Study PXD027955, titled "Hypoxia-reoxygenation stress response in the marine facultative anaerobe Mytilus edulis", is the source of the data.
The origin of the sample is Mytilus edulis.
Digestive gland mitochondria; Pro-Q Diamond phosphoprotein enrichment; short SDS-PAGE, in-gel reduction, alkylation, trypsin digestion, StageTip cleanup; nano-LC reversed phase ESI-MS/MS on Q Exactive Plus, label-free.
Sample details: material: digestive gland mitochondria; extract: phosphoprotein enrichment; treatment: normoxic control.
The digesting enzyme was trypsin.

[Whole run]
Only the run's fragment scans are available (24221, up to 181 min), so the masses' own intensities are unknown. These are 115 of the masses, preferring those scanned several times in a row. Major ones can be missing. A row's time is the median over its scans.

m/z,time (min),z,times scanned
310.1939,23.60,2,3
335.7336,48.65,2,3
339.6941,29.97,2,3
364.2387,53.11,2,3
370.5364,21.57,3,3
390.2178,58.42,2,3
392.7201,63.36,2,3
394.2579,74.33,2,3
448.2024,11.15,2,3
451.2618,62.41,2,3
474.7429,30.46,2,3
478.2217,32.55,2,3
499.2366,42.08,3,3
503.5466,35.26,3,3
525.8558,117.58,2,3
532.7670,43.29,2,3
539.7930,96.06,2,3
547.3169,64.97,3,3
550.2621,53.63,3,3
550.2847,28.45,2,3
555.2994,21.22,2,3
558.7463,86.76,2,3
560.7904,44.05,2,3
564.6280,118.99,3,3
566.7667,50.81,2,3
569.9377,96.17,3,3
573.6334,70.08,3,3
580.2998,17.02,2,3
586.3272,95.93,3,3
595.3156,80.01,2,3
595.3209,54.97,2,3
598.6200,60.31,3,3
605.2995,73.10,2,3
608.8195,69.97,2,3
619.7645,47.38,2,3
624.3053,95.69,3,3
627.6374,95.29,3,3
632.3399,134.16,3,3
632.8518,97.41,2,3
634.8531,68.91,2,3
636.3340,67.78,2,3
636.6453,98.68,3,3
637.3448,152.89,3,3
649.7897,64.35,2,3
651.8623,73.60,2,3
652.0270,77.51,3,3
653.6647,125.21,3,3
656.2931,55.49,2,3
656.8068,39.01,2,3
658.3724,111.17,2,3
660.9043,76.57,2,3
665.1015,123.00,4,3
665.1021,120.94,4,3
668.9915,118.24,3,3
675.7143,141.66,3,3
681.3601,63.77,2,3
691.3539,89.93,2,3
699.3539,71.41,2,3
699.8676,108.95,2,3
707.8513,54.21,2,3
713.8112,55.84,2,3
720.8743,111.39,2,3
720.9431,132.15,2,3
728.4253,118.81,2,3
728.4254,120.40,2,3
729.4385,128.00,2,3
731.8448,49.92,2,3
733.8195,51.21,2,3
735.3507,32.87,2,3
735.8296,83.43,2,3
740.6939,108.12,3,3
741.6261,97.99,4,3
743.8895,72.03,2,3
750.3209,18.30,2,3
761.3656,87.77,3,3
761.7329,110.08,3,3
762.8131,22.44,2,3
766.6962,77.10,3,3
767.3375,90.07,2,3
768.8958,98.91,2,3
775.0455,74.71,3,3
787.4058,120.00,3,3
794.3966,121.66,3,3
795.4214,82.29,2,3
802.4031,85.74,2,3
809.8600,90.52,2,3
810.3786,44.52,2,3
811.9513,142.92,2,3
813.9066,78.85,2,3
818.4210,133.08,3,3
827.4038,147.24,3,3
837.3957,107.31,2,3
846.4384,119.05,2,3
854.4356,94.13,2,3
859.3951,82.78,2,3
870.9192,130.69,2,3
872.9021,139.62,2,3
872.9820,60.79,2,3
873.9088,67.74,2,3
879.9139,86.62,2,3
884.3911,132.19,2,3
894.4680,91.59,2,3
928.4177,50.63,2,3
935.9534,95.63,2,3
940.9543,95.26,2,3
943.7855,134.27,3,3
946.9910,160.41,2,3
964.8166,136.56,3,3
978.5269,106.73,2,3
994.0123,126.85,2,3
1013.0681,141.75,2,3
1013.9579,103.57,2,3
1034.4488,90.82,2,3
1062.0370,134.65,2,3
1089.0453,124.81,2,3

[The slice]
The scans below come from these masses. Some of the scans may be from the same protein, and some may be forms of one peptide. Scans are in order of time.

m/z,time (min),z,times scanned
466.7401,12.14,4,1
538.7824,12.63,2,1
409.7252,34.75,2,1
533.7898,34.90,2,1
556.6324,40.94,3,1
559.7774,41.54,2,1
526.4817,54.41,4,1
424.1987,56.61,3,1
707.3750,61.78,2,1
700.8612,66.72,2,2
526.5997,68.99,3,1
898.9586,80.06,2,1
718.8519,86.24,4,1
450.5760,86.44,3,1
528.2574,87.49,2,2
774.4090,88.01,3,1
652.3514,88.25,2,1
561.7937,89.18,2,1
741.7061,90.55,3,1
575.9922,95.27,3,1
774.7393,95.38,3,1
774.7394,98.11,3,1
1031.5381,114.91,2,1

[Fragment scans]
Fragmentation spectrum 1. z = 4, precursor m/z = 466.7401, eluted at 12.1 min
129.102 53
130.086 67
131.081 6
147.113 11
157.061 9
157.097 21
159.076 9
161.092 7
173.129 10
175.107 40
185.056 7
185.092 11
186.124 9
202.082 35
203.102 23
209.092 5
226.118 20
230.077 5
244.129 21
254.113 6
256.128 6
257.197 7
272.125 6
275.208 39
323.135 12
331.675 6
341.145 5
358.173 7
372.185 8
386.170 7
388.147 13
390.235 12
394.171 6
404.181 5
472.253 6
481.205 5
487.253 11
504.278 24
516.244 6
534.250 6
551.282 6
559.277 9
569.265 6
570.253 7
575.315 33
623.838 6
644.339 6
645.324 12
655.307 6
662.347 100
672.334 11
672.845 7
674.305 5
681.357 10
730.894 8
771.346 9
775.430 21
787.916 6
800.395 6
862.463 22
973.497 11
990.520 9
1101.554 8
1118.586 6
Peak annotations: 147.113 -> y1 +K; 275.208 -> y2 +K; 390.235 -> y3 +D; 504.278 -> y4 +N; 575.315 -> y5 +A; 662.347 -> y6 +S; 331.675 -> y6^2+; 775.430 -> y7 +L; 862.463 -> y8 +S; 990.520 -> y9 +Q; 1118.586 -> y10 +Q; 623.838 -> y11^2+ +K; 681.357 -> y12^2+ +D; 730.894 -> y13^2+ +V; 787.916 -> y14^2+ +N; 203.102 -> b2 +TT; 404.181 -> b4 +SN; 645.324 -> b12^2+; 129.102 -> y1-18; 130.086 -> y1-17; 257.197 -> y2-18; 487.253 -> y4-17; 244.129 -> y4-17^2+; 644.339 -> y6-18; 973.497 -> y9-17; 1101.554 -> y10-17; 551.282 -> y10-17^2+; 672.845 -> y12-17^2+; 185.092 -> b2-18; 272.125 -> b3-18; 386.170 -> b4-18; 175.107 -> a2; 131.081 -> internal-SA-28; 159.076 -> internal-SA; 202.082 -> internal-SN; 230.077 -> internal-ND; 358.173 -> internal-NDK; 372.185 -> internal-DKQ; 388.147 -> internal-SAND; 472.253 -> internal-KQQS
Hits:
#1 TTSNVDKQQSLSANDKK, 99%

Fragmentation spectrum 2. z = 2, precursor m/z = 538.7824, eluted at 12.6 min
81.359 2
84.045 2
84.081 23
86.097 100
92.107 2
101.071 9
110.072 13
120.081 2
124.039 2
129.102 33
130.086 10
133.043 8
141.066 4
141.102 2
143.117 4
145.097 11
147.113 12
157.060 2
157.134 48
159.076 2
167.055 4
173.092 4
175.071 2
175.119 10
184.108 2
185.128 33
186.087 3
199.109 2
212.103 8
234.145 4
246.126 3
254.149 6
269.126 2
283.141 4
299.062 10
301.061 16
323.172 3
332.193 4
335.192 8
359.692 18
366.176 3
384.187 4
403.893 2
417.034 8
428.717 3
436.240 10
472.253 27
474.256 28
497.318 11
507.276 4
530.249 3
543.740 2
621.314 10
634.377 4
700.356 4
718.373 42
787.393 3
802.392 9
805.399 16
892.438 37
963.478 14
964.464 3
Peak annotations: 147.113 -> y1 +K; 234.145 -> y2 +S; 335.192 -> y3 +T; 436.240 -> y4 +T; 507.276 -> y5 +A; 621.314 -> y6 +N; 718.373 -> y7 +P; 359.692 -> y7^2+; 805.399 -> y8 +S; 892.438 -> y9 +S; 963.478 -> y10 +A; 185.128 -> b2 +LA; 129.102 -> y1-18; 130.086 -> y1-17; 700.356 -> y7-18; 787.393 -> y8-18; 254.149 -> b3-18; 157.134 -> a2; 141.066 -> internal-AS-18; 145.097 -> internal-AT-28; 157.060 -> internal-SS-18; 159.076 -> internal-AS; 173.092 -> internal-AT; 175.071 -> internal-SS; 184.108 -> internal-PN-28; 186.087 -> internal-NA; 212.103 -> internal-PN; 283.141 -> internal-PNA; 384.187 -> internal-PNAT; 84.081 -> imm(K-17); 86.097 -> imm(L/I)
Hits:
#1 LASSPNATTSK, 99%

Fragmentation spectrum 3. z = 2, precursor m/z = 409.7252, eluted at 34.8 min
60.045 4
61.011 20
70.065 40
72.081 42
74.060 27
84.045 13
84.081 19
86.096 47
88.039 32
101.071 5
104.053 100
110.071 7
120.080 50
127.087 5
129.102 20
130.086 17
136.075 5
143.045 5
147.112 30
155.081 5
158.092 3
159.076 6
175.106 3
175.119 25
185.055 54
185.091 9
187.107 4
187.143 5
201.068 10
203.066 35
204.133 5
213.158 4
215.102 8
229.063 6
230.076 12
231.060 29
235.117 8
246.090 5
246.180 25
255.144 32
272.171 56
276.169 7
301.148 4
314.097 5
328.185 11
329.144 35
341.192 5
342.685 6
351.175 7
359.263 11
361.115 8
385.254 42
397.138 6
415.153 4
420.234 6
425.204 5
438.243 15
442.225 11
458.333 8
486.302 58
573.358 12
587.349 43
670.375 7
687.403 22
Peak annotations: 147.112 -> y1 +K; 246.180 -> y2 +V; 359.263 -> y3 +I; 458.333 -> y4 +V; 573.358 -> y5 +D; 687.403 -> y6 +N; 246.090 -> b2 +MN; 361.115 -> b3 +D; 129.102 -> y1-18; 130.086 -> y1-17; 670.375 -> y6-17; 229.063 -> b2-17; 328.185 -> internal-DVI; 329.144 -> internal-NDV; 442.225 -> internal-NDVI; 72.081 -> imm(V); 84.081 -> imm(K-17); 86.096 -> imm(L/I); 88.039 -> imm(D); 104.053 -> imm(M)
Hits:
#1 MNDVIVK, 99%

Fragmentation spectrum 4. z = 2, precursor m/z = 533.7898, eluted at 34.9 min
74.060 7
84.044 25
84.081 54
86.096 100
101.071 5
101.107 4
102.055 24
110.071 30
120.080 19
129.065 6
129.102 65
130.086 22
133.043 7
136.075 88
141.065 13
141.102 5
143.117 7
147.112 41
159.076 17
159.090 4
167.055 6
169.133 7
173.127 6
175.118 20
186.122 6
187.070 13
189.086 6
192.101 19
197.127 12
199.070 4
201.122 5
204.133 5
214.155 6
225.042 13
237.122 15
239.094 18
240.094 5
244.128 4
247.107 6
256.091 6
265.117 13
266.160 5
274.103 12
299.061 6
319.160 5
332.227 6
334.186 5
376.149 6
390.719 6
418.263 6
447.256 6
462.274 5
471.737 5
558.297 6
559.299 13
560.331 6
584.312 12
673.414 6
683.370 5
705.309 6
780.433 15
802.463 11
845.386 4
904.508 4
Peak annotations: 147.112 -> y1 +K; 204.133 -> y2 +G; 332.227 -> y3 +K; 447.256 -> y4 +D; 560.331 -> y5 +L; 673.414 -> y6 +I; 802.463 -> y7 +E; 265.117 -> b2 +YT; 129.102 -> y1-18; 130.086 -> y1-17; 186.122 -> y2-18; 247.107 -> b2-18; 376.149 -> b3-18; 237.122 -> a2; 74.060 -> imm(T); 84.044 -> imm(E-18); 84.081 -> imm(K-17); 86.096 -> imm(L/I); 101.107 -> imm(K); 102.055 -> imm(E); 136.075 -> imm(Y)
Hits:
#1 YTEILDKGK, 98%

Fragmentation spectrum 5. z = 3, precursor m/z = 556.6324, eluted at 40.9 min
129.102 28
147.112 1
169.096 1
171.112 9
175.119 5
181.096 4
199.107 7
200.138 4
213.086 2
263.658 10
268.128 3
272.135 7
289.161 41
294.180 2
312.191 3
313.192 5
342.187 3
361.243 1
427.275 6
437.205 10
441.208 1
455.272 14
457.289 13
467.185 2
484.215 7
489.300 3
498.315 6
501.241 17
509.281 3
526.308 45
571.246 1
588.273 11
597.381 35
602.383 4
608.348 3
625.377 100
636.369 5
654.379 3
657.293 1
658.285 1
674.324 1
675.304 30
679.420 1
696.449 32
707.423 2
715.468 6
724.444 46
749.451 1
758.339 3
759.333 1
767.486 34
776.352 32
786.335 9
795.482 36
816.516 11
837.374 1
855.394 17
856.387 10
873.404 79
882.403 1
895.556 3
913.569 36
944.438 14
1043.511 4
Peak annotations: 175.119 -> y1 +R; 289.161 -> y2 +N; 501.241 -> y4 +PD; 588.273 -> y5 +S; 675.304 -> y6 +S; 776.352 -> y7 +T; 873.404 -> y8 +P; 437.205 -> y8^2+; 944.438 -> y9 +A; 1043.511 -> y10 +V; 342.187 -> b3 +RAN; 455.272 -> b4 +I; 526.308 -> b5 +A; 263.658 -> b5^2+; 625.377 -> b6 +V; 313.192 -> b6^2+; 724.444 -> b7 +V; 795.482 -> b8 +A; 272.135 -> y2-17; 484.215 -> y4-17; 571.246 -> y5-17; 657.293 -> y6-18; 758.339 -> y7-18; 855.394 -> y8-18; 509.281 -> b5-17; 608.348 -> b6-17; 707.423 -> b7-17; 427.275 -> a4; 498.315 -> a5; 597.381 -> a6; 696.449 -> a7; 767.486 -> a8; 169.096 -> internal-AP; 171.112 -> internal-AV; 181.096 -> internal-PT-18; 199.107 -> internal-PT; 213.086 -> internal-PD
Hits:
#1 RANIAVVAPTSSPDNR, 99%
Apparently also in the isolation window: AKPTLLQTIK, charge 2, m/z 556.86; its peaks: 147.112 -> y1; 200.138 -> b2; 361.243 -> y3; 489.300 -> y4; 602.383 -> y5; 715.468 -> y6; 816.516 -> y7; 913.569 -> y8

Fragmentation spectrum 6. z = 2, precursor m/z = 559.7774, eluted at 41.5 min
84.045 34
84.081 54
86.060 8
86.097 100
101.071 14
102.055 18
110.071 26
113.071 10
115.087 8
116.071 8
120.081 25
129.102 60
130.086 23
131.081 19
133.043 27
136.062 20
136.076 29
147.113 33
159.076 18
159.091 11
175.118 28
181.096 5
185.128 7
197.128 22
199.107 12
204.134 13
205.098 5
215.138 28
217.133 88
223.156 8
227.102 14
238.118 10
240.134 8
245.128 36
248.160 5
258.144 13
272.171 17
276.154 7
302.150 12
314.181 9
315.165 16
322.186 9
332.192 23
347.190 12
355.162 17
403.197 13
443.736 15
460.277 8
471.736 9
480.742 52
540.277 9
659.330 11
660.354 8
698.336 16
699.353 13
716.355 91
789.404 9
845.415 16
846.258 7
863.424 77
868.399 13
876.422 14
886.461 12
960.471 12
Peak annotations: 147.113 -> y1 +K; 204.134 -> y2 +G; 332.192 -> y3 +Q; 659.330 -> y6 +TPE; 716.355 -> y7 +G; 863.424 -> y8 +F; 960.471 -> y9 +P; 480.742 -> y9^2+; 159.076 -> b2 +GT; 403.197 -> b4 +PF; 129.102 -> y1-18; 130.086 -> y1-17; 314.181 -> y3-18; 315.165 -> y3-17; 540.277 -> y5-18; 845.415 -> y8-18; 471.736 -> y9-18^2+; 238.118 -> b3-18; 131.081 -> a2; 302.150 -> internal-PFG; 355.162 -> internal-PEQ; 84.045 -> imm(E-18); 84.081 -> imm(K-17); 101.071 -> imm(Q); 102.055 -> imm(E); 120.081 -> imm(F)
Hits:
#1 GTPFGTPEQGK, 99%

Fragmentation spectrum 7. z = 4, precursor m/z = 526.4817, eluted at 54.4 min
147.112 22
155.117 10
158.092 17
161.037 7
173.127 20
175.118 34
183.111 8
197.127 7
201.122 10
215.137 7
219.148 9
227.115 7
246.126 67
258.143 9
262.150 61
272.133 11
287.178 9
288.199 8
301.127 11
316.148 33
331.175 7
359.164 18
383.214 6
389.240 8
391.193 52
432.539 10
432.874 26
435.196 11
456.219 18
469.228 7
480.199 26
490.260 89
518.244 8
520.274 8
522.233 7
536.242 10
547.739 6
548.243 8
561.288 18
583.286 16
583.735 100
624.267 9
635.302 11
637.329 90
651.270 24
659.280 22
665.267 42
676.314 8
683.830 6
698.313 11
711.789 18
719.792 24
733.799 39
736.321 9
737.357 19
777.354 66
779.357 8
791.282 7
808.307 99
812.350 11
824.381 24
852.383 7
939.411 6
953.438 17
Peak annotations: 175.118 -> y1 +R; 262.150 -> y2 +S; 391.193 -> y3 +E; 490.260 -> y4 +V; 637.329 -> y5 +F; 469.228 -> y7^2+ +YH; 432.539 -> y10^3+ +SRD; 272.133 -> b2 +RD; 435.196 -> b3 +Y; 808.307 -> b6 +EED; 583.735 -> b9^2+ +SRD; 665.267 -> b10^2+ +Y; 733.799 -> b11^2+ +H; 158.092 -> y1-17; 791.282 -> b6-17; 522.233 -> p-17^4+; 301.127 -> internal-YH; 316.148 -> internal-VES; 359.164 -> internal-DSR
Hits:
#1 RDYEEDSRDYHFVESR, 99%

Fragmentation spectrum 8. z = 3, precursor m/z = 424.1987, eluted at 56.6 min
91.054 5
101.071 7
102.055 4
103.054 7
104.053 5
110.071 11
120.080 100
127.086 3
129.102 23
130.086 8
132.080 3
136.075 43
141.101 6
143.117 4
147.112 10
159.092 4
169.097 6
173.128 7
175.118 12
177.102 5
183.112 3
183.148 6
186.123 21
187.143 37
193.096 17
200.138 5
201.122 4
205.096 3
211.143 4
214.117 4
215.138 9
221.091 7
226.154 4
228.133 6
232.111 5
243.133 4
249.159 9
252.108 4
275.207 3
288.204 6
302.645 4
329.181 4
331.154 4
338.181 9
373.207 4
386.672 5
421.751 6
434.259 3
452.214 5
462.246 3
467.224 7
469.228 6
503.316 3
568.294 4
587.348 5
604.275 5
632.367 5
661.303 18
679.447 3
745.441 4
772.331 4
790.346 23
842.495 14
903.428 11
Peak annotations: 175.118 -> y1 +R; 338.181 -> y2 +Y; 467.224 -> y3 +E; 302.645 -> y4^2+ +H; 661.303 -> y5 +G; 331.154 -> y5^2+; 790.346 -> y6 +E; 903.428 -> y7 +L; 452.214 -> y7^2+; 205.096 -> b2 +FG; 772.331 -> y6-18; 386.672 -> y6-18^2+; 177.102 -> a2; 193.096 -> internal-GY-28; 215.138 -> internal-LE-28; 221.091 -> internal-GY; 243.133 -> internal-LE; 102.055 -> imm(E); 110.071 -> imm(H); 120.080 -> imm(F); 136.075 -> imm(Y)
Hits:
#1 FGYLEGHEYR, 99%

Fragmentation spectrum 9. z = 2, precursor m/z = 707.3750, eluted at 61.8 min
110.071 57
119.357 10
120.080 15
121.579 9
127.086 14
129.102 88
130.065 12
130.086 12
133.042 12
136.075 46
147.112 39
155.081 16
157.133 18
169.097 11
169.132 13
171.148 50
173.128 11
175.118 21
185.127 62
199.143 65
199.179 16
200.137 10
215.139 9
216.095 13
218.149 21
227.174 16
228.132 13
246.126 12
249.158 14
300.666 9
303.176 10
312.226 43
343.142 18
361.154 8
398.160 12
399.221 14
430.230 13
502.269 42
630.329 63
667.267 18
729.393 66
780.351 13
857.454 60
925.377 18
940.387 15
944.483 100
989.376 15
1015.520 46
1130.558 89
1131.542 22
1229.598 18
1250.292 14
Peak annotations: 175.118 -> y1 +R; 303.176 -> y3 +GA; 502.269 -> y6 +GAA; 630.329 -> y7 +Q; 729.393 -> y8 +V; 857.454 -> y9 +Q; 944.483 -> y10 +S; 1015.520 -> y11 +A; 1130.558 -> y12 +D; 185.127 -> b2 +LA; 399.221 -> b4 +VD; 157.133 -> a2; 200.137 -> internal-QV-28; 216.095 -> internal-SQ; 228.132 -> internal-QV
Hits:
#1 LAVDASQVQGAAGAR, 99%

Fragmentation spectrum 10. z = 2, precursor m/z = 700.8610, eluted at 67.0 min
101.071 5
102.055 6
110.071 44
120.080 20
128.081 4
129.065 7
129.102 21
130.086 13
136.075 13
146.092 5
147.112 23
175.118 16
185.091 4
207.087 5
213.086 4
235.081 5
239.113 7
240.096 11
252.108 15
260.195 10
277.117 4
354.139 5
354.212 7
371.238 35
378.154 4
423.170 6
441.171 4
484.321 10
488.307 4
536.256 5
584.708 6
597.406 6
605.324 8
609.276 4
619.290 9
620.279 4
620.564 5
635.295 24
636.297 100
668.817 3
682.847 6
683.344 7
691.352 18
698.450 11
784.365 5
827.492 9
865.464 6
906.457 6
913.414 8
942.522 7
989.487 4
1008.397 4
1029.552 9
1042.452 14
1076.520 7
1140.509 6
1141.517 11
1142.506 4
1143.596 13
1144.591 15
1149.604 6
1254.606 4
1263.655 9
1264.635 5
Peak annotations: 147.112 -> y1 +K; 260.195 -> y2 +I; 488.307 -> y4 +EV; 865.464 -> y7 +TFE; 1149.604 -> y10 +GNI; 1263.655 -> y11 +N; 252.108 -> b2 +HN; 423.170 -> b4 +GN; 536.256 -> b5 +I; 784.365 -> b7 +TF; 913.414 -> b8 +E; 1042.452 -> b9 +E; 1141.517 -> b10 +V; 1254.606 -> b11 +I; 129.102 -> y1-18; 130.086 -> y1-17; 235.081 -> b2-17; 619.290 -> b6-18; 620.279 -> b6-17; 102.055 -> imm(E); 110.071 -> imm(H); 120.080 -> imm(F)
Hits:
#1 HNGNITFEEVIK, 99%

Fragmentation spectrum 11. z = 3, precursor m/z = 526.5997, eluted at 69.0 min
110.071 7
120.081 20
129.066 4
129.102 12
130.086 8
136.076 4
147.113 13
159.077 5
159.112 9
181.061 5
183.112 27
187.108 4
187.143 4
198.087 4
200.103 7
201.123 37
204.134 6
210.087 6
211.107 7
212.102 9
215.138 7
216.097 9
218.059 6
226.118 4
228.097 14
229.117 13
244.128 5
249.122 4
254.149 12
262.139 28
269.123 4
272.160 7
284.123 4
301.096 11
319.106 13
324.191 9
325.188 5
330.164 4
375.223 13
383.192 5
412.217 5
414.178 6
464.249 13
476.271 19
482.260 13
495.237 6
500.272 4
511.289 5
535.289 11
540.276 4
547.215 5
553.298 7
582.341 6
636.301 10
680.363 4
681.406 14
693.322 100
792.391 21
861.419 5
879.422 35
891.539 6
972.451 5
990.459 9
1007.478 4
Peak annotations: 147.113 -> y1 +K; 262.139 -> y2 +D; 375.223 -> y3 +I; 476.271 -> y4 +T; 636.301 -> y5 +C(cam); 693.322 -> y6 +G; 792.391 -> y7 +V; 879.422 -> y8 +S; 1007.478 -> y9 +Q; 229.117 -> b2 +EV; 500.272 -> b5 +LGT; 129.102 -> y1-18; 130.086 -> y1-17; 244.128 -> y2-18; 861.419 -> y8-18; 990.459 -> y9-17; 495.237 -> y9-18^2+; 211.107 -> b2-18; 324.191 -> b3-18; 482.260 -> b5-18; 553.298 -> b6-18; 201.123 -> a2; 159.077 -> internal-GT; 159.112 -> internal-SV-28; 187.108 -> internal-SV; 187.143 -> internal-TI-28; 198.087 -> internal-QS-18; 200.103 -> internal-AQ; 215.138 -> internal-TI; 216.097 -> internal-QS; 218.059 -> internal-GC(cam); 254.149 -> internal-LGT-18; 272.160 -> internal-LGT; 301.096 -> internal-GC(cam)T-18; 319.106 -> internal-GC(cam)T; 330.164 -> internal-TID
Hits:
#1 EVLGTAQSVGC(cam)TIDK, 99%

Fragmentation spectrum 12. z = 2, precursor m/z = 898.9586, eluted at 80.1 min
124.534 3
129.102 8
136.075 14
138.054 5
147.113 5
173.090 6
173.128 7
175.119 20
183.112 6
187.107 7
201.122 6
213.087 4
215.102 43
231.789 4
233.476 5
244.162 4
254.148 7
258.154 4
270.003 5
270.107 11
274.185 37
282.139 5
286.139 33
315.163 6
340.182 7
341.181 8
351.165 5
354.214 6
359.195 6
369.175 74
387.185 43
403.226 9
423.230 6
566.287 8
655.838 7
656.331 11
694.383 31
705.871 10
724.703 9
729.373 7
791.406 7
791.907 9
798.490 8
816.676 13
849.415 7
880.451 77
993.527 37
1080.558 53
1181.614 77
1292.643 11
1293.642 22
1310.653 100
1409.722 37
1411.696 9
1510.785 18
Peak annotations: nothing assigned
Hits: no reliable match

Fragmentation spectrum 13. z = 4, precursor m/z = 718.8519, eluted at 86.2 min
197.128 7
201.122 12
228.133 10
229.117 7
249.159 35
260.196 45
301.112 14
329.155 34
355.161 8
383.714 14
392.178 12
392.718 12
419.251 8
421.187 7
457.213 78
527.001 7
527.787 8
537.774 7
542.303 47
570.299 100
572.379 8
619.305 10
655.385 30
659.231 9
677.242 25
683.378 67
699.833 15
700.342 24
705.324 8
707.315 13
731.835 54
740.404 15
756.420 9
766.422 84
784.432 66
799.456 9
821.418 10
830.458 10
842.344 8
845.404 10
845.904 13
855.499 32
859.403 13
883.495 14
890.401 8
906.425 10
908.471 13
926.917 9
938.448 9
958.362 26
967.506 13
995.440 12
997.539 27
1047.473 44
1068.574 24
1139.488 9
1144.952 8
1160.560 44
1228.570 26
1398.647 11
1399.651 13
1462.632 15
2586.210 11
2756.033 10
Peak annotations: 260.196 -> y2 +LK; 572.379 -> y6; 830.458 -> y8 +EE; 967.506 -> y9 +H; 1068.574 -> y10 +T; 731.835 -> y13^2+ +SM(ox)C(cam); 845.404 -> y15^2+ +NI; 938.448 -> y17^2+ +GE; 995.440 -> y18^2+ +N; 329.155 -> b3 +RGD; 457.213 -> b4 +Q; 570.299 -> b5 +I; 683.378 -> b6 +L; 784.432 -> b7 +T; 392.718 -> b7^2+; 883.495 -> b8 +V; 997.539 -> b9 +N; 527.787 -> b10^2+ +G; 699.833 -> y13-64^2+; 906.425 -> y17-64^2+; 766.422 -> b7-18; 383.714 -> b7-18^2+; 542.303 -> a5; 655.385 -> a6; 855.499 -> a8; 201.122 -> internal-TV; 228.133 -> internal-NI; 301.112 -> internal-GDQ; 845.904 -> y15^2+ iso1
Hits:
#1 RGDQILTVNGENISM(ox)C(cam)THEEAAGILK, 99%

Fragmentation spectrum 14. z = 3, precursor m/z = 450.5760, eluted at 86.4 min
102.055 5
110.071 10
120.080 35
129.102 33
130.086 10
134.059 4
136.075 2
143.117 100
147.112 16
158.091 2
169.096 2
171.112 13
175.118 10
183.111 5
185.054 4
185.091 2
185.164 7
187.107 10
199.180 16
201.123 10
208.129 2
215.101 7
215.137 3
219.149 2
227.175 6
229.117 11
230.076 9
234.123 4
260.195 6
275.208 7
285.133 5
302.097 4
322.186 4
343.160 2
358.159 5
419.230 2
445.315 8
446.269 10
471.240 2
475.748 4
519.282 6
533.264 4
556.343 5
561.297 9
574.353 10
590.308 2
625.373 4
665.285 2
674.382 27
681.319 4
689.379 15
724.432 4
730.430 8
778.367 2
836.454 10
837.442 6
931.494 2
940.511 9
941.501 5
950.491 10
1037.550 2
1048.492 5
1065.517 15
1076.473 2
Peak annotations: 147.112 -> y1 +K; 275.208 -> y2 +K; 445.315 -> y4 +GL; 574.353 -> y5 +E; 689.379 -> y6 +D; 836.454 -> y7 +F; 950.491 -> y8 +N; 475.748 -> y8^2+; 1065.517 -> y9 +D; 533.264 -> y9^2+; 171.112 -> b2 +GI; 129.102 -> y1-18; 130.086 -> y1-17; 556.343 -> y5-18; 1048.492 -> y9-17; 143.117 -> a2; 199.180 -> internal-II-28; 201.123 -> internal-ID-28; 227.175 -> internal-II; 229.117 -> internal-ID; 230.076 -> internal-DN; 302.097 -> internal-DEG; 343.160 -> internal-IDN; 102.055 -> imm(E); 120.080 -> imm(F)
Hits:
#1 GIIDNFDEGLKK via the M+1 peak, 99%

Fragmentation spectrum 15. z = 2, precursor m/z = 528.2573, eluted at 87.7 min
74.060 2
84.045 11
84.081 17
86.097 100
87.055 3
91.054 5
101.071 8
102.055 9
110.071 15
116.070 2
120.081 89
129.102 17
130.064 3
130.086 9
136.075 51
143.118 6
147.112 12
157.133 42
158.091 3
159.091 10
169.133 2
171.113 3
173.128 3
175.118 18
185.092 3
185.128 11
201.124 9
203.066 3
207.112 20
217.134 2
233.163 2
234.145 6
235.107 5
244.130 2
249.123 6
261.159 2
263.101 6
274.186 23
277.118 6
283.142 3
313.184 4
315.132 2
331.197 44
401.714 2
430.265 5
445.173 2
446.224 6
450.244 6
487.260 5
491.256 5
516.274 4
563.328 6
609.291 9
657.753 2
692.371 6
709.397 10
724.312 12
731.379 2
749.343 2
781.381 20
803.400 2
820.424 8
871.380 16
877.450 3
Peak annotations: 147.112 -> y1 +K; 234.145 -> y2 +S; 331.197 -> y3 +P; 446.224 -> y4 +D; 609.291 -> y5 +Y; 724.312 -> y6 +D; 871.380 -> y7 +F; 185.128 -> b2 +AL; 129.102 -> y1-18; 130.086 -> y1-17; 313.184 -> y3-18; 157.133 -> a2; 185.092 -> internal-PS; 233.163 -> internal-LF-28; 235.107 -> internal-FD-28; 261.159 -> internal-LF; 263.101 -> internal-FD; 84.081 -> imm(K-17); 86.097 -> imm(L/I); 120.081 -> imm(F); 136.075 -> imm(Y)
Hits:
#1 ALFDYDPSK, 99%

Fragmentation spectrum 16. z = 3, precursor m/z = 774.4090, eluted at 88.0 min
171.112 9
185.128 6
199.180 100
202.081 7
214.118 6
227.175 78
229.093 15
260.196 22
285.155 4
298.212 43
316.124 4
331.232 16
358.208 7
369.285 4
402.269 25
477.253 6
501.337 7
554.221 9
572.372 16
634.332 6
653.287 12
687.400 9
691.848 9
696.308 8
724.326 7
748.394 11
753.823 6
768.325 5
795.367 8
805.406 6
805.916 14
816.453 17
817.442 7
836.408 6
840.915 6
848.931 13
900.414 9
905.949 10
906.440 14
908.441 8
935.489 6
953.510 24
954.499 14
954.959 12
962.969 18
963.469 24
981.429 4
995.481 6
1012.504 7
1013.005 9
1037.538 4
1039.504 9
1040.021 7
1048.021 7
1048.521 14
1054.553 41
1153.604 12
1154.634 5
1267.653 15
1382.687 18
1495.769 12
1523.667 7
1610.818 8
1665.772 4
Peak annotations: 260.196 -> y2 +LK; 331.232 -> y3 +A; 402.269 -> y4 +A; 501.337 -> y5 +V; 572.372 -> y6 +A; 687.400 -> y7 +D; 816.453 -> y8 +E; 953.510 -> y9 +H; 477.253 -> y9^2+; 1153.604 -> y11 +VT; 634.332 -> y12^2+ +N; 1382.687 -> y13 +D; 691.848 -> y13^2+; 1495.769 -> y14 +L; 748.394 -> y14^2+; 805.406 -> y15^2+ +N; 848.931 -> y16^2+ +S; 905.949 -> y17^2+ +N; 962.969 -> y18^2+ +N; 1012.504 -> y19^2+ +V; 1048.021 -> y20^2+ +A; 227.175 -> b2 +LI; 298.212 -> b3 +A; 1054.553 -> b10; 1267.653 -> b12 +NV; 935.489 -> y9-18; 1039.504 -> y20-17^2+; 1037.538 -> b10-17; 199.180 -> a2; 171.112 -> internal-AV; 185.128 -> internal-IA; 202.081 -> internal-NS; 214.118 -> internal-VN; 229.093 -> internal-NN; 285.155 -> internal-AVN; 316.124 -> internal-NNS; 963.469 -> y18^2+ iso1; 1013.005 -> y19^2+ iso1; 1048.521 -> y20^2+ iso1
Hits:
#1 LIAVNNSNLDNVTHEDAVAALK, 99%

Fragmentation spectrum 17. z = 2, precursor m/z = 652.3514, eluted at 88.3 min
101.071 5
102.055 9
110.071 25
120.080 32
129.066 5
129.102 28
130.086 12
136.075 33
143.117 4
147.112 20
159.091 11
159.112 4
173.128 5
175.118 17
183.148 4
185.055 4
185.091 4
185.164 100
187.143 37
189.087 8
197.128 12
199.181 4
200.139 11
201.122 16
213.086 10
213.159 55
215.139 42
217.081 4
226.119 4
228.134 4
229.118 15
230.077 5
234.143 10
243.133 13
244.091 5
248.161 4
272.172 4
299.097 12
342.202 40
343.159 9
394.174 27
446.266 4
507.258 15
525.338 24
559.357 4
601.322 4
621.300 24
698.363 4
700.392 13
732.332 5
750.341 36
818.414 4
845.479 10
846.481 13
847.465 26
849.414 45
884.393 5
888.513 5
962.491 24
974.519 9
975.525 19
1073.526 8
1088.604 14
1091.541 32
Peak annotations: 147.112 -> y1 +K; 234.143 -> y2 +S; 394.174 -> y3 +C(cam); 507.258 -> y4 +L; 621.300 -> y5 +N; 750.341 -> y6 +E; 849.414 -> y7 +V; 962.491 -> y8 +I; 1091.541 -> y9 +E; 213.159 -> b2 +LV; 342.202 -> b3 +E; 129.102 -> y1-18; 130.086 -> y1-17; 732.332 -> y6-18; 1073.526 -> y9-18; 185.164 -> a2; 200.139 -> internal-NL-28; 201.122 -> internal-VE-28; 215.139 -> internal-EI-28; 228.134 -> internal-NL; 229.118 -> internal-VE; 243.133 -> internal-EI; 244.091 -> internal-EN; 343.159 -> internal-VEN; 102.055 -> imm(E)
Hits:
#1 LVEIVENLC(cam)SK, 99%

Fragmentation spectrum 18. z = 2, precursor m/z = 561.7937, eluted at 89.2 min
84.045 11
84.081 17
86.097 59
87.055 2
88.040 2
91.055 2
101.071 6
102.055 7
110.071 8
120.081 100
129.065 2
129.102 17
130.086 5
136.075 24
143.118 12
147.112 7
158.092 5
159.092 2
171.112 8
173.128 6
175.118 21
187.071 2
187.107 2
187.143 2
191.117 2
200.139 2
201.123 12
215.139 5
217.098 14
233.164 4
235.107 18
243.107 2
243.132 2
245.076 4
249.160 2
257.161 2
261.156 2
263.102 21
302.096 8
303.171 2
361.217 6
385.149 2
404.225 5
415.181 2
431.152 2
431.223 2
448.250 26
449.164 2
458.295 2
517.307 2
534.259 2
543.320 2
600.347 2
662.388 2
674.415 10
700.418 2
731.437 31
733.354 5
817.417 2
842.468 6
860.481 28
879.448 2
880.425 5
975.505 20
Peak annotations: 175.118 -> y1 +R; 361.217 -> y3 +SV; 448.250 -> y4 +S; 674.415 -> y6 +LL; 731.437 -> y7 +G; 860.481 -> y8 +E; 975.505 -> y9 +D; 263.102 -> b2 +FD; 449.164 -> b4 +EG; 158.092 -> y1-17; 257.161 -> y2-17; 431.223 -> y4-17; 543.320 -> y5-18; 842.468 -> y8-18; 431.152 -> b4-18; 235.107 -> a2; 143.118 -> internal-GL-28; 171.112 -> internal-GL; 173.128 -> internal-LS-28; 187.071 -> internal-EG; 187.107 -> internal-SV; 201.123 -> internal-LS; 245.076 -> internal-DE; 302.096 -> internal-DEG; 415.181 -> internal-DEGL; 84.045 -> imm(E-18); 86.097 -> imm(L/I); 88.040 -> imm(D); 102.055 -> imm(E); 120.081 -> imm(F)
Hits:
#1 FDEGLLSSVR, 99%

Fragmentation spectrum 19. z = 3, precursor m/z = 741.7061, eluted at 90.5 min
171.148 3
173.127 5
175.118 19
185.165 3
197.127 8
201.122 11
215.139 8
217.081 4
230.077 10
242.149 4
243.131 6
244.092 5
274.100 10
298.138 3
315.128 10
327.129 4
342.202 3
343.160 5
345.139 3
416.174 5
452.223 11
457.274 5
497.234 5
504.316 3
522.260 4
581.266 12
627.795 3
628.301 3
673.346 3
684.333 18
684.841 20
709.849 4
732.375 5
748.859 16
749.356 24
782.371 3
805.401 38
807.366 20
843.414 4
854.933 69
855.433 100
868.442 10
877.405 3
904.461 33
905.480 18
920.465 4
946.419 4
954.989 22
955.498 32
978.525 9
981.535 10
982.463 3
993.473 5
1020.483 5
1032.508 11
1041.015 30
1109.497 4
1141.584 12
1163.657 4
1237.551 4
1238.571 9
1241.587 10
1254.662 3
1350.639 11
Peak annotations: 175.118 -> y1 +R; 452.223 -> y3 +YN; 581.266 -> y4 +E; 807.366 -> y6 +PE; 627.795 -> y9^2+ +QYR; 684.333 -> y10^2+ +I; 748.859 -> y11^2+ +E; 805.401 -> y12^2+ +L; 854.933 -> y13^2+ +V; 904.461 -> y14^2+ +V; 954.989 -> y15^2+ +T; 1041.015 -> y17^2+ +GD; 315.128 -> b4; 416.174 -> b5 +T; 1109.497 -> y8-17; 1237.551 -> y9-17; 1350.639 -> y10-17; 1032.508 -> y17-17^2+; 497.234 -> b6-18; 173.127 -> internal-TV-28; 201.122 -> internal-TV; 215.139 -> internal-LE-28; 217.081 -> internal-DT; 242.149 -> internal-IQ; 243.131 -> internal-LE; 244.092 -> internal-AGD; 274.100 -> internal-GDT; 342.202 -> internal-VLE; 345.139 -> internal-AGDT; 628.301 -> y9^2+ iso1; 749.356 -> y11^2+ iso1; 855.433 -> y13^2+ iso1; 955.498 -> y15^2+ iso1
Hits:
#1 AAGDTVVLEIQYRPEEYNR, 99%

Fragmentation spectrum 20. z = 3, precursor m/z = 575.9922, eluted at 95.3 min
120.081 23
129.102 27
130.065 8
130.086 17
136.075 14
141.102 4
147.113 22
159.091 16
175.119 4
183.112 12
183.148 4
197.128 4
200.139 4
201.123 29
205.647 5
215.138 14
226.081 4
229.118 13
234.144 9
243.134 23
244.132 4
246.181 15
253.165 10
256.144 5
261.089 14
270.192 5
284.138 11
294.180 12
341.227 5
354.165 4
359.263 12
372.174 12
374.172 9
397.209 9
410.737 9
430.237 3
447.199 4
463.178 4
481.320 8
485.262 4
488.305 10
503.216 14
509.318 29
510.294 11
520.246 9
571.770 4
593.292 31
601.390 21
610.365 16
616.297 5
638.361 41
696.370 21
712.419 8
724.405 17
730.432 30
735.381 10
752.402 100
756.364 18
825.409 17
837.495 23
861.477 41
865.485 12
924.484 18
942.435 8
Peak annotations: 147.113 -> y1 +K; 246.181 -> y2 +V; 359.263 -> y3 +L; 488.305 -> y4 +E; 601.390 -> y5 +L; 730.432 -> y6 +E; 861.477 -> y7 +M; 270.192 -> b2 +LR; 341.227 -> b3 +A; 509.318 -> b5 +PA; 638.361 -> b6 +E; 752.402 -> b7 +N; 865.485 -> b8 +I; 129.102 -> y1-18; 130.086 -> y1-17; 712.419 -> y6-18; 253.165 -> b2-17; 735.381 -> b7-17; 481.320 -> a5; 610.365 -> a6; 724.405 -> a7; 837.495 -> a8; 215.138 -> internal-EL-28; 243.134 -> internal-EL; 261.089 -> internal-ME; 354.165 -> internal-ELE-18; 372.174 -> internal-ELE; 374.172 -> internal-IME; 485.262 -> internal-ELEL; 503.216 -> internal-MELE
Hits:
#1 LRAPAENIMELELVK, 99%

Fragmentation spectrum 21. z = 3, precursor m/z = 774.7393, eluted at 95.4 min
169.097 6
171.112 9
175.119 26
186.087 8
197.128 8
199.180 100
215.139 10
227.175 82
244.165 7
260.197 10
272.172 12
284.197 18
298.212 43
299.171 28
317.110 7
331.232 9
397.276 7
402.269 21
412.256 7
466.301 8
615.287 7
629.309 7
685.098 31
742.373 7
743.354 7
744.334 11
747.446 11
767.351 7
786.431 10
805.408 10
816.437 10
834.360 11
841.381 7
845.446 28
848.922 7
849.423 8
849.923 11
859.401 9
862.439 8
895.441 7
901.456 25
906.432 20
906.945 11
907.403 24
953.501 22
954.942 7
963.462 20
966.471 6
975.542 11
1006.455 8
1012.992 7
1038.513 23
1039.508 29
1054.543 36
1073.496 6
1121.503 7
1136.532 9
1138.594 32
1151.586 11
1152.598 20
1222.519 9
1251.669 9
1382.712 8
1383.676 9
Against scan 16, the neutral mass is about 0.99 Da heavier. Shared peaks include that scan's b3, y2, y3, y4, y8, y9, y15^2+ and y16^2+. Moved by the same mass, divided by the ion's charge: scan 16's y17^2+ to 906.432, y18^2+ to 963.462, y19^2+ to 1012.992.
Peak annotations: 260.197 -> y2 +LK; 331.232 -> y3 +A; 402.269 -> y4 +A; 816.437 -> y8; 953.501 -> y9 +H; 1054.543 -> y10 +T; 805.408 -> y15^2+; 848.922 -> y16^2+ +S; 906.432 -> y17^2+ +N(deam); 963.462 -> y18^2+ +N; 1012.992 -> y19^2+ +V; 227.175 -> b2 +LI; 298.212 -> b3 +A; 397.276 -> b4 +V; 954.942 -> y18-17^2+; 1039.508 -> y20-18^2+; 1038.513 -> b10-17; 1151.586 -> b11-18; 199.180 -> a2; 171.112 -> internal-AV; 284.197 -> internal-IAV; 317.110 -> internal-NN(deam)S; 849.423 -> y16^2+ iso1; 849.923 -> y16^2+ iso2
Hits:
#1 LIAVNN(deam)SNLDNVTHEDAVAALK, 70%
#2 LIAVNNSNLDN(deam)VTHEDAVAALK, 15%
#3 LIAVN(deam)NSNLDNVTHEDAVAALK, 10%
The doubt is over which residue is modified.

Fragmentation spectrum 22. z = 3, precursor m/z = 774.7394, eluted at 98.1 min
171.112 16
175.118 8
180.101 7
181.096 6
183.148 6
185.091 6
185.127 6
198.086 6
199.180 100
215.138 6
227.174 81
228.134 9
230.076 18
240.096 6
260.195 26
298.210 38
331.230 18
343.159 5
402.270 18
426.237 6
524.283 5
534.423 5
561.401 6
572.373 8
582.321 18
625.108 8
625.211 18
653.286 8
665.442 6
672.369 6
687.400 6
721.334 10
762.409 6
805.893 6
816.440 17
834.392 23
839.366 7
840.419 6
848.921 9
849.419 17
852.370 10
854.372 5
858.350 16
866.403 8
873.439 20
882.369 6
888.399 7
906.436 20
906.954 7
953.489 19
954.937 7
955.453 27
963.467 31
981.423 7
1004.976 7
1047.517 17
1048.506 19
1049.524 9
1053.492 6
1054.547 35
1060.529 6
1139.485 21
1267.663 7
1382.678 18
Relative to scan 16, this peptide measures about 0.99 Da heavier. The peaks in common include that scan's y2, y3, y4, y6, y7, y8, y9 and y13. Moved by the same mass, divided by the ion's charge: that scan's y15^2+ to 805.893, y16^2+ to 849.419, y17^2+ to 906.436, y18^2+ to 963.467, y20^2+ to 1048.506.
Peak annotations: 260.195 -> y2 +LK; 331.230 -> y3 +A; 402.270 -> y4 +A; 572.373 -> y6 +AV; 687.400 -> y7 +D; 816.440 -> y8 +E; 953.489 -> y9 +H; 1054.547 -> y10 +T; 1267.663 -> y12 +NV; 1382.678 -> y13 +D; 805.893 -> y15^2+ +N(deam)L; 849.419 -> y16^2+ +S; 906.436 -> y17^2+ +N; 963.467 -> y18^2+ +N; 1048.506 -> y20^2+ +AV; 227.174 -> b2 +LI; 298.210 -> b3 +A; 840.419 -> y16-18^2+; 954.937 -> y18-17^2+; 199.180 -> a2; 171.112 -> internal-AV; 185.127 -> internal-IA; 230.076 -> internal-DN; 343.159 -> internal-LDN
Hits:
#1 LIAVNNSN(deam)LDNVTHEDAVAALK, 65%
#2 LIAVNN(deam)SNLDNVTHEDAVAALK, 25%
The doubt is over which residue is modified.

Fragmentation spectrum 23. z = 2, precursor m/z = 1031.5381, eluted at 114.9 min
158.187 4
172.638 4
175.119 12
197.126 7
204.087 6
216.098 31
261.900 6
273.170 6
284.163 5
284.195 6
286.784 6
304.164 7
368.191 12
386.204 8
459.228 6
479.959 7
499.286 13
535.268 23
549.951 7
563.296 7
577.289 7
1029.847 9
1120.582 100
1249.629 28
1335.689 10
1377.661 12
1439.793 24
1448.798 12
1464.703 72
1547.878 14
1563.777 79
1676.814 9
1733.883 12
Peak annotations: 175.119 -> y1 +R; 535.268 -> y4 +C(cam)SI; 1120.582 -> y9; 1249.629 -> y10 +E; 1377.661 -> y11 +Q; 1464.703 -> y12 +S; 1563.777 -> y13 +V; 1733.883 -> y15 +GI; 216.098 -> b2 +SQ; 386.204 -> b4 +IG; 499.286 -> b5 +I; 368.191 -> b4-18; 284.195 -> internal-IGI
Hits:
#1 SQIGIVSQEPILFDC(cam)SIR, 99%

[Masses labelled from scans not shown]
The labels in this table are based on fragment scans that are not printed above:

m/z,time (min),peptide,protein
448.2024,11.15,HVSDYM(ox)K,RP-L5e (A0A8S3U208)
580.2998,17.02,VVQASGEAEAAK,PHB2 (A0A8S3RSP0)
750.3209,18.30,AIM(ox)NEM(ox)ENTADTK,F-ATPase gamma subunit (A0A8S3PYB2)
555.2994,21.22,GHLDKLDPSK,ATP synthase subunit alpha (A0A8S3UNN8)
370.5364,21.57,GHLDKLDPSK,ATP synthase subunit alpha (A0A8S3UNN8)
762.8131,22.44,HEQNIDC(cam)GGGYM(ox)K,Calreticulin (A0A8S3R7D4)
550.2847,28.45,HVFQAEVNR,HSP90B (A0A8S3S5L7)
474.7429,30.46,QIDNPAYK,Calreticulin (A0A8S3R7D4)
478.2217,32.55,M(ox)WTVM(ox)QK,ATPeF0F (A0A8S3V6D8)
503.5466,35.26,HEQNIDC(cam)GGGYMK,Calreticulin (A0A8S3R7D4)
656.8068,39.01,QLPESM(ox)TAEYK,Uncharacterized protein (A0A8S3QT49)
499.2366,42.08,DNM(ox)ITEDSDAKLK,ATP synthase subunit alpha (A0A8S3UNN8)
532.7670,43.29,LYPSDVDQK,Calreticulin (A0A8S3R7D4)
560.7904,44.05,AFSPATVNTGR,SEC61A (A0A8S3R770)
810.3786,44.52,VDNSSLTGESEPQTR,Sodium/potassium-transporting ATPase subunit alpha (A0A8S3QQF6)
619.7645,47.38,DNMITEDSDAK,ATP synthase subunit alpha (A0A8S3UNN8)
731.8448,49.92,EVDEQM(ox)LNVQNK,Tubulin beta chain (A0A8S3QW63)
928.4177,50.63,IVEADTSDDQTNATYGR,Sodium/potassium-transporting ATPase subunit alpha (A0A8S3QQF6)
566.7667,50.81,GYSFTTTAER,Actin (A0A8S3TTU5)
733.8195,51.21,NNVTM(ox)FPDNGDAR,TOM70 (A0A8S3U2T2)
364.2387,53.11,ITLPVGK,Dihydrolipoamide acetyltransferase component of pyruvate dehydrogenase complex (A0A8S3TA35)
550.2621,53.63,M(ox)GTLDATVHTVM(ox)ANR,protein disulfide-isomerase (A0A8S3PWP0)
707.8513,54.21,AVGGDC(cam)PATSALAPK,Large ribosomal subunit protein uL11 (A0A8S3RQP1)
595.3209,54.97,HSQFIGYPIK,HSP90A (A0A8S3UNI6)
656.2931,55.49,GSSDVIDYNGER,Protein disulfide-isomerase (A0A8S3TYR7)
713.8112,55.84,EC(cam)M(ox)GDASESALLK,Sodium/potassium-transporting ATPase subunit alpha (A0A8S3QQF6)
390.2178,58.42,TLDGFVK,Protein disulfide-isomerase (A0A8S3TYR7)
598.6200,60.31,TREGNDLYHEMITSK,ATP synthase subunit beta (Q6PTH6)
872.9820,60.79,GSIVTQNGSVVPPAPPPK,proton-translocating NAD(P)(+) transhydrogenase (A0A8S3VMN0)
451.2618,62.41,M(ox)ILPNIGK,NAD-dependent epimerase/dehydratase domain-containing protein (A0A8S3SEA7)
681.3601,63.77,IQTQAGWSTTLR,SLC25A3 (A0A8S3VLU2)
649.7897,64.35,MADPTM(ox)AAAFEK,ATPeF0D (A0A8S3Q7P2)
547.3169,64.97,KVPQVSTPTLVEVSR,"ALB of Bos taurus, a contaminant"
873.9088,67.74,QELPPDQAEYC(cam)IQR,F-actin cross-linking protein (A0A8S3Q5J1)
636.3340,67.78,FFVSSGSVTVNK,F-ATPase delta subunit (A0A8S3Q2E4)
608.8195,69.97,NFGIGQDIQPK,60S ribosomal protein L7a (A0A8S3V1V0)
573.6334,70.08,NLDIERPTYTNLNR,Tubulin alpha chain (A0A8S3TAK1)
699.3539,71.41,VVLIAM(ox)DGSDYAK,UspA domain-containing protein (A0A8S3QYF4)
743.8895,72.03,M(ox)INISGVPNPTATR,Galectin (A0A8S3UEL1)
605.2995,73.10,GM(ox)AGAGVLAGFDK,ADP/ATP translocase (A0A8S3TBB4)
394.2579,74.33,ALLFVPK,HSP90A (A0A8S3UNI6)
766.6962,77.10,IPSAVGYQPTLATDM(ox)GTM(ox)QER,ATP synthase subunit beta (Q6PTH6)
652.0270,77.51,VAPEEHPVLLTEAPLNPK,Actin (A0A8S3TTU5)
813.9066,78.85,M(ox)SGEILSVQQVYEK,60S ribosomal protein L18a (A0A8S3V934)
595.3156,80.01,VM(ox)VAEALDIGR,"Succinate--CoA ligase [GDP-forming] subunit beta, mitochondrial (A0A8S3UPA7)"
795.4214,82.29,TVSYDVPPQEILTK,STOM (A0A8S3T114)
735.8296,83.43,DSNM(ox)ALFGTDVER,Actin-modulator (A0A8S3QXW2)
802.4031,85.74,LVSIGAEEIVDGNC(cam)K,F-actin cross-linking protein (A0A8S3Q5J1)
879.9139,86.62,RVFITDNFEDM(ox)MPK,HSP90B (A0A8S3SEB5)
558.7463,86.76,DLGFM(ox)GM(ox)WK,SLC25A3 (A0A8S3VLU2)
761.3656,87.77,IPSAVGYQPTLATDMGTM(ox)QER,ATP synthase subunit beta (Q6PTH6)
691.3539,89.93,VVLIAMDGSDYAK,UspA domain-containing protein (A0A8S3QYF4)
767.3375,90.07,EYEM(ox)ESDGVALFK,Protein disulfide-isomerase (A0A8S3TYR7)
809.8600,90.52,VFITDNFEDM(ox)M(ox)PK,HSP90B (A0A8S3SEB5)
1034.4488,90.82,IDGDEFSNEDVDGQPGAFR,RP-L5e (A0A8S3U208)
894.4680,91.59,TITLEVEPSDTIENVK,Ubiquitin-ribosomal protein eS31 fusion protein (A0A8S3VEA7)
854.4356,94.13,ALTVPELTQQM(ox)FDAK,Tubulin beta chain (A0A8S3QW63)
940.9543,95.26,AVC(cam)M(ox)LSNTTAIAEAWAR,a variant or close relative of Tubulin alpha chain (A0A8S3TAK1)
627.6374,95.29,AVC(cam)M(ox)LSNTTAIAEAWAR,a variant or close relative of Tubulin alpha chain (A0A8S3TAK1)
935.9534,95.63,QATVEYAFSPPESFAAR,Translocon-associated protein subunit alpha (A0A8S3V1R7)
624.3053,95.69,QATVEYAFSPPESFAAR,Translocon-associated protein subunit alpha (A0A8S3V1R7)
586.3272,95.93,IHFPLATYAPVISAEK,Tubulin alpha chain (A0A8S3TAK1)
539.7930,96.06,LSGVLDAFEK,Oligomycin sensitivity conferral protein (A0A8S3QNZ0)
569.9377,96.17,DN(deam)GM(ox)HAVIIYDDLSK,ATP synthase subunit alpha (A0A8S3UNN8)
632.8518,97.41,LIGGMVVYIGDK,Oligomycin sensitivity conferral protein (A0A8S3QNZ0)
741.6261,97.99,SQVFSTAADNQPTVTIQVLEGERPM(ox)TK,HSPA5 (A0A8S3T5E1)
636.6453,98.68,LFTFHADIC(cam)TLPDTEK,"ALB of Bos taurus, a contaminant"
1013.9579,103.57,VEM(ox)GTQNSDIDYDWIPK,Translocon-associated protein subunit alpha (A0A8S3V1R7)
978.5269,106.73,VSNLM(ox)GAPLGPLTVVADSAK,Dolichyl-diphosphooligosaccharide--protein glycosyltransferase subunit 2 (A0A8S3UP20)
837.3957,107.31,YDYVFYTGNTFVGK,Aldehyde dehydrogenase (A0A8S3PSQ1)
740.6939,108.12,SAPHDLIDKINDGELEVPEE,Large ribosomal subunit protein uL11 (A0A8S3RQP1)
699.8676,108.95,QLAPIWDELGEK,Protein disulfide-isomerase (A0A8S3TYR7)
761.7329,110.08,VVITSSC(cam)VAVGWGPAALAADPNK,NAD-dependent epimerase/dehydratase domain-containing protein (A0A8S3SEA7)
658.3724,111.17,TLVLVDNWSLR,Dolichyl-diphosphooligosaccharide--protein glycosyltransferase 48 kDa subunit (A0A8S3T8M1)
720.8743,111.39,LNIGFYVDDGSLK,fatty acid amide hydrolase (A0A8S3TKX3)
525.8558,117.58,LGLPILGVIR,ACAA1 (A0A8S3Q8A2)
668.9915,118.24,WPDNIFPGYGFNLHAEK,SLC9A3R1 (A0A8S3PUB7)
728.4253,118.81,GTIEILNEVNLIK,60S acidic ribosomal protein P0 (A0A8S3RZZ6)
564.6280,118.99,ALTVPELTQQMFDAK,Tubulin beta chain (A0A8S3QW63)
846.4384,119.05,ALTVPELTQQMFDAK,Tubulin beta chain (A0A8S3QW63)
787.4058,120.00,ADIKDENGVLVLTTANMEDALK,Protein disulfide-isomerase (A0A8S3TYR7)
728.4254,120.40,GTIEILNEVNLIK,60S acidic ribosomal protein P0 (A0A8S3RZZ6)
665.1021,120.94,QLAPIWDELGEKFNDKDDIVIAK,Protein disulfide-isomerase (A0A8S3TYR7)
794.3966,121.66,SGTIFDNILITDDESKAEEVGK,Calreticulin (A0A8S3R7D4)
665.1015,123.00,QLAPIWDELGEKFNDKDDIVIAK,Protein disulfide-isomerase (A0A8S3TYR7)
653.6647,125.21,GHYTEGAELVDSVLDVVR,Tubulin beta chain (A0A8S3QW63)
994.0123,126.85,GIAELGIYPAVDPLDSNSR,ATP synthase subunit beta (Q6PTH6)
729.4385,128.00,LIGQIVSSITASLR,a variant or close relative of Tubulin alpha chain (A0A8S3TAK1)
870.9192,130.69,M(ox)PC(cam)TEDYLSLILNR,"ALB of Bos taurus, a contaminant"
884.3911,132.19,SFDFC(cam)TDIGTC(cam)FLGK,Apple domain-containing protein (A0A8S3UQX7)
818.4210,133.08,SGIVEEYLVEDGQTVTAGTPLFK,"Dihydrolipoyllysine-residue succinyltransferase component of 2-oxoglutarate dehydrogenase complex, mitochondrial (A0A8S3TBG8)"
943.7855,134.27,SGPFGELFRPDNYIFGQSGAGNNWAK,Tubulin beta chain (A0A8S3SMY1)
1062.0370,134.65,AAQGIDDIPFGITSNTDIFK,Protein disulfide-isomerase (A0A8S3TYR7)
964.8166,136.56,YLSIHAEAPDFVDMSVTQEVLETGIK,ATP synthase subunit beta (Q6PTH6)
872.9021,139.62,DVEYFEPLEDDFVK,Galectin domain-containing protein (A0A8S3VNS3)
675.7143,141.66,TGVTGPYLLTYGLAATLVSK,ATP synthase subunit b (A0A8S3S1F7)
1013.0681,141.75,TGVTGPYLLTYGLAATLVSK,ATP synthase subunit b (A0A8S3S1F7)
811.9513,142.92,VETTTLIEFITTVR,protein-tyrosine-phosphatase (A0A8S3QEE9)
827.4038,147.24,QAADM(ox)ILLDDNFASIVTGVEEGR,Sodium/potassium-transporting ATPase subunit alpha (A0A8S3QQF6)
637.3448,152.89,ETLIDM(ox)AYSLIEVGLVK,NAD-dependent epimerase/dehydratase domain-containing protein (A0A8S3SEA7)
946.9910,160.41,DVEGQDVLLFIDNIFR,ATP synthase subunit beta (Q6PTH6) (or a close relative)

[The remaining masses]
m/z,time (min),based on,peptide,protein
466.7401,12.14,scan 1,TTSNVDKQQSLSANDKK,DLG1 (A0A8S3RHZ5)
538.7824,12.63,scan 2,LASSPNATTSK,ADP-ribosyl cyclase/cyclic ADP-ribose hydrolase (A0A8S3QEN3)
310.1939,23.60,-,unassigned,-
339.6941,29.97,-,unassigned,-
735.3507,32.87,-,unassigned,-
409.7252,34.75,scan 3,MNDVIVK,DLG1 (A0A8S3RHZ5)
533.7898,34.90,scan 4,YTEILDKGK,Non-lysosomal glucosylceramidase (A0A8S3Q1Q2)
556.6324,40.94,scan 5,RANIAVVAPTSSPDNR,DLG1 (A0A8S3RHZ5)
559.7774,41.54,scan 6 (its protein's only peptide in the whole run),GTPFGTPEQGK,"ORM1-like protein 3,ORM1-like protein 2,ORM1-like protein,ORM1-like protein 1 (A0A8S3QCA2) (rests on one peptide)"
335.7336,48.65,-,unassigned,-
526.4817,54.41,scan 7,RDYEEDSRDYHFVESR,DLG1 (A0A8S3RHZ5)
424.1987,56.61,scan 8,FGYLEGHEYR,Non-lysosomal glucosylceramidase (A0A8S3Q1Q2)
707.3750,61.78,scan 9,LAVDASQVQGAAGAR,ABCB1 (A0A8S3TG91)
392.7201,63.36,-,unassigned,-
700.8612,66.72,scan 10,HNGNITFEEVIK,Large ribosomal subunit protein uL11 (A0A8S3RQP1)
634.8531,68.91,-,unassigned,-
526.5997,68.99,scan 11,EVLGTAQSVGC(cam)TIDK,Large ribosomal subunit protein uL11 (A0A8S3RQP1)
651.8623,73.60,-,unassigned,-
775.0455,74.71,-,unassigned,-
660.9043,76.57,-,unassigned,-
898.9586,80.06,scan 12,unassigned,-
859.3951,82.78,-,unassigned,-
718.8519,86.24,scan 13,RGDQILTVNGENISM(ox)C(cam)THEEAAGILK,DLG1 (A0A8S3RHZ5)
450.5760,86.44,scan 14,GIIDNFDEGLKK via the M+1 peak,protein disulfide-isomerase (A0A8S3QWD7)
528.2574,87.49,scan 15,ALFDYDPSK,DLG1 (A0A8S3RHZ5)
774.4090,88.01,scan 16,LIAVNNSNLDNVTHEDAVAALK,DLG1 (A0A8S3RHZ5)
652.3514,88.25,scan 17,LVEIVENLC(cam)SK,protein disulfide-isomerase (A0A8S3QWD7)
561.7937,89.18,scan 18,FDEGLLSSVR,ADP-ribosyl cyclase/cyclic ADP-ribose hydrolase (A0A8S3QEN3)
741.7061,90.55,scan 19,AAGDTVVLEIQYRPEEYNR,DLG1 (A0A8S3RHZ5)
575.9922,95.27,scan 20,LRAPAENIMELELVK,DLG1 (A0A8S3RHZ5)
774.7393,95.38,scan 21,LIAVNN(deam)SNLDNVTHEDAVAALK (site uncertain),DLG1 (A0A8S3RHZ5)
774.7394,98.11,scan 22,LIAVNNSN(deam)LDNVTHEDAVAALK (site uncertain),DLG1 (A0A8S3RHZ5)
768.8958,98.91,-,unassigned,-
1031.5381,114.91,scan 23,SQIGIVSQEPILFDC(cam)SIR,ABCB1 (A0A8S3TG91)
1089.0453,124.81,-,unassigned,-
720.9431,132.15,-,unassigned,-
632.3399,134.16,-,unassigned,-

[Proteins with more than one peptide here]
- Scans 1, 3, 5, 7, 13, 15, 16, 19, 20, 21 and 22: 9 peptides of DLG1 (MEDL_20733, A0A8S3RHZ5). These scans cover residues 230-236, 268-282, 329-350, 380-395, 471-515, 547-555, 623-639 and 733-748 of its 886 residues.
- Scans 2 and 18: 2 peptides of ADP-ribosyl cyclase/cyclic ADP-ribose hydrolase (MEDL_7512, A0A8S3QEN3). These scans cover residues 439-449 and 659-668 of its 799 residues.
- Scans 4 and 8: 2 peptides of Non-lysosomal glucosylceramidase (MEDL_4566, A0A8S3Q1Q2). These scans cover residues 482-491 and 674-682 of its 858 residues.
- Scans 9 and 23: 2 peptides of ABCB1 (MEDL_43355, A0A8S3TG91). These scans cover residues 902-916 and 1194-1211 of its 1361 residues.
- Scans 10 and 11: 2 peptides of Large ribosomal subunit protein uL11 (MEDL_23283, A0A8S3RQP1). These scans cover residues 100-111 and 131-145 of its 165 residues.
- Scans 14 and 17: 2 peptides of protein disulfide-isomerase (MEDL_13884, A0A8S3QWD7). These scans cover residues 30-41 and 69-79 of its 405 residues.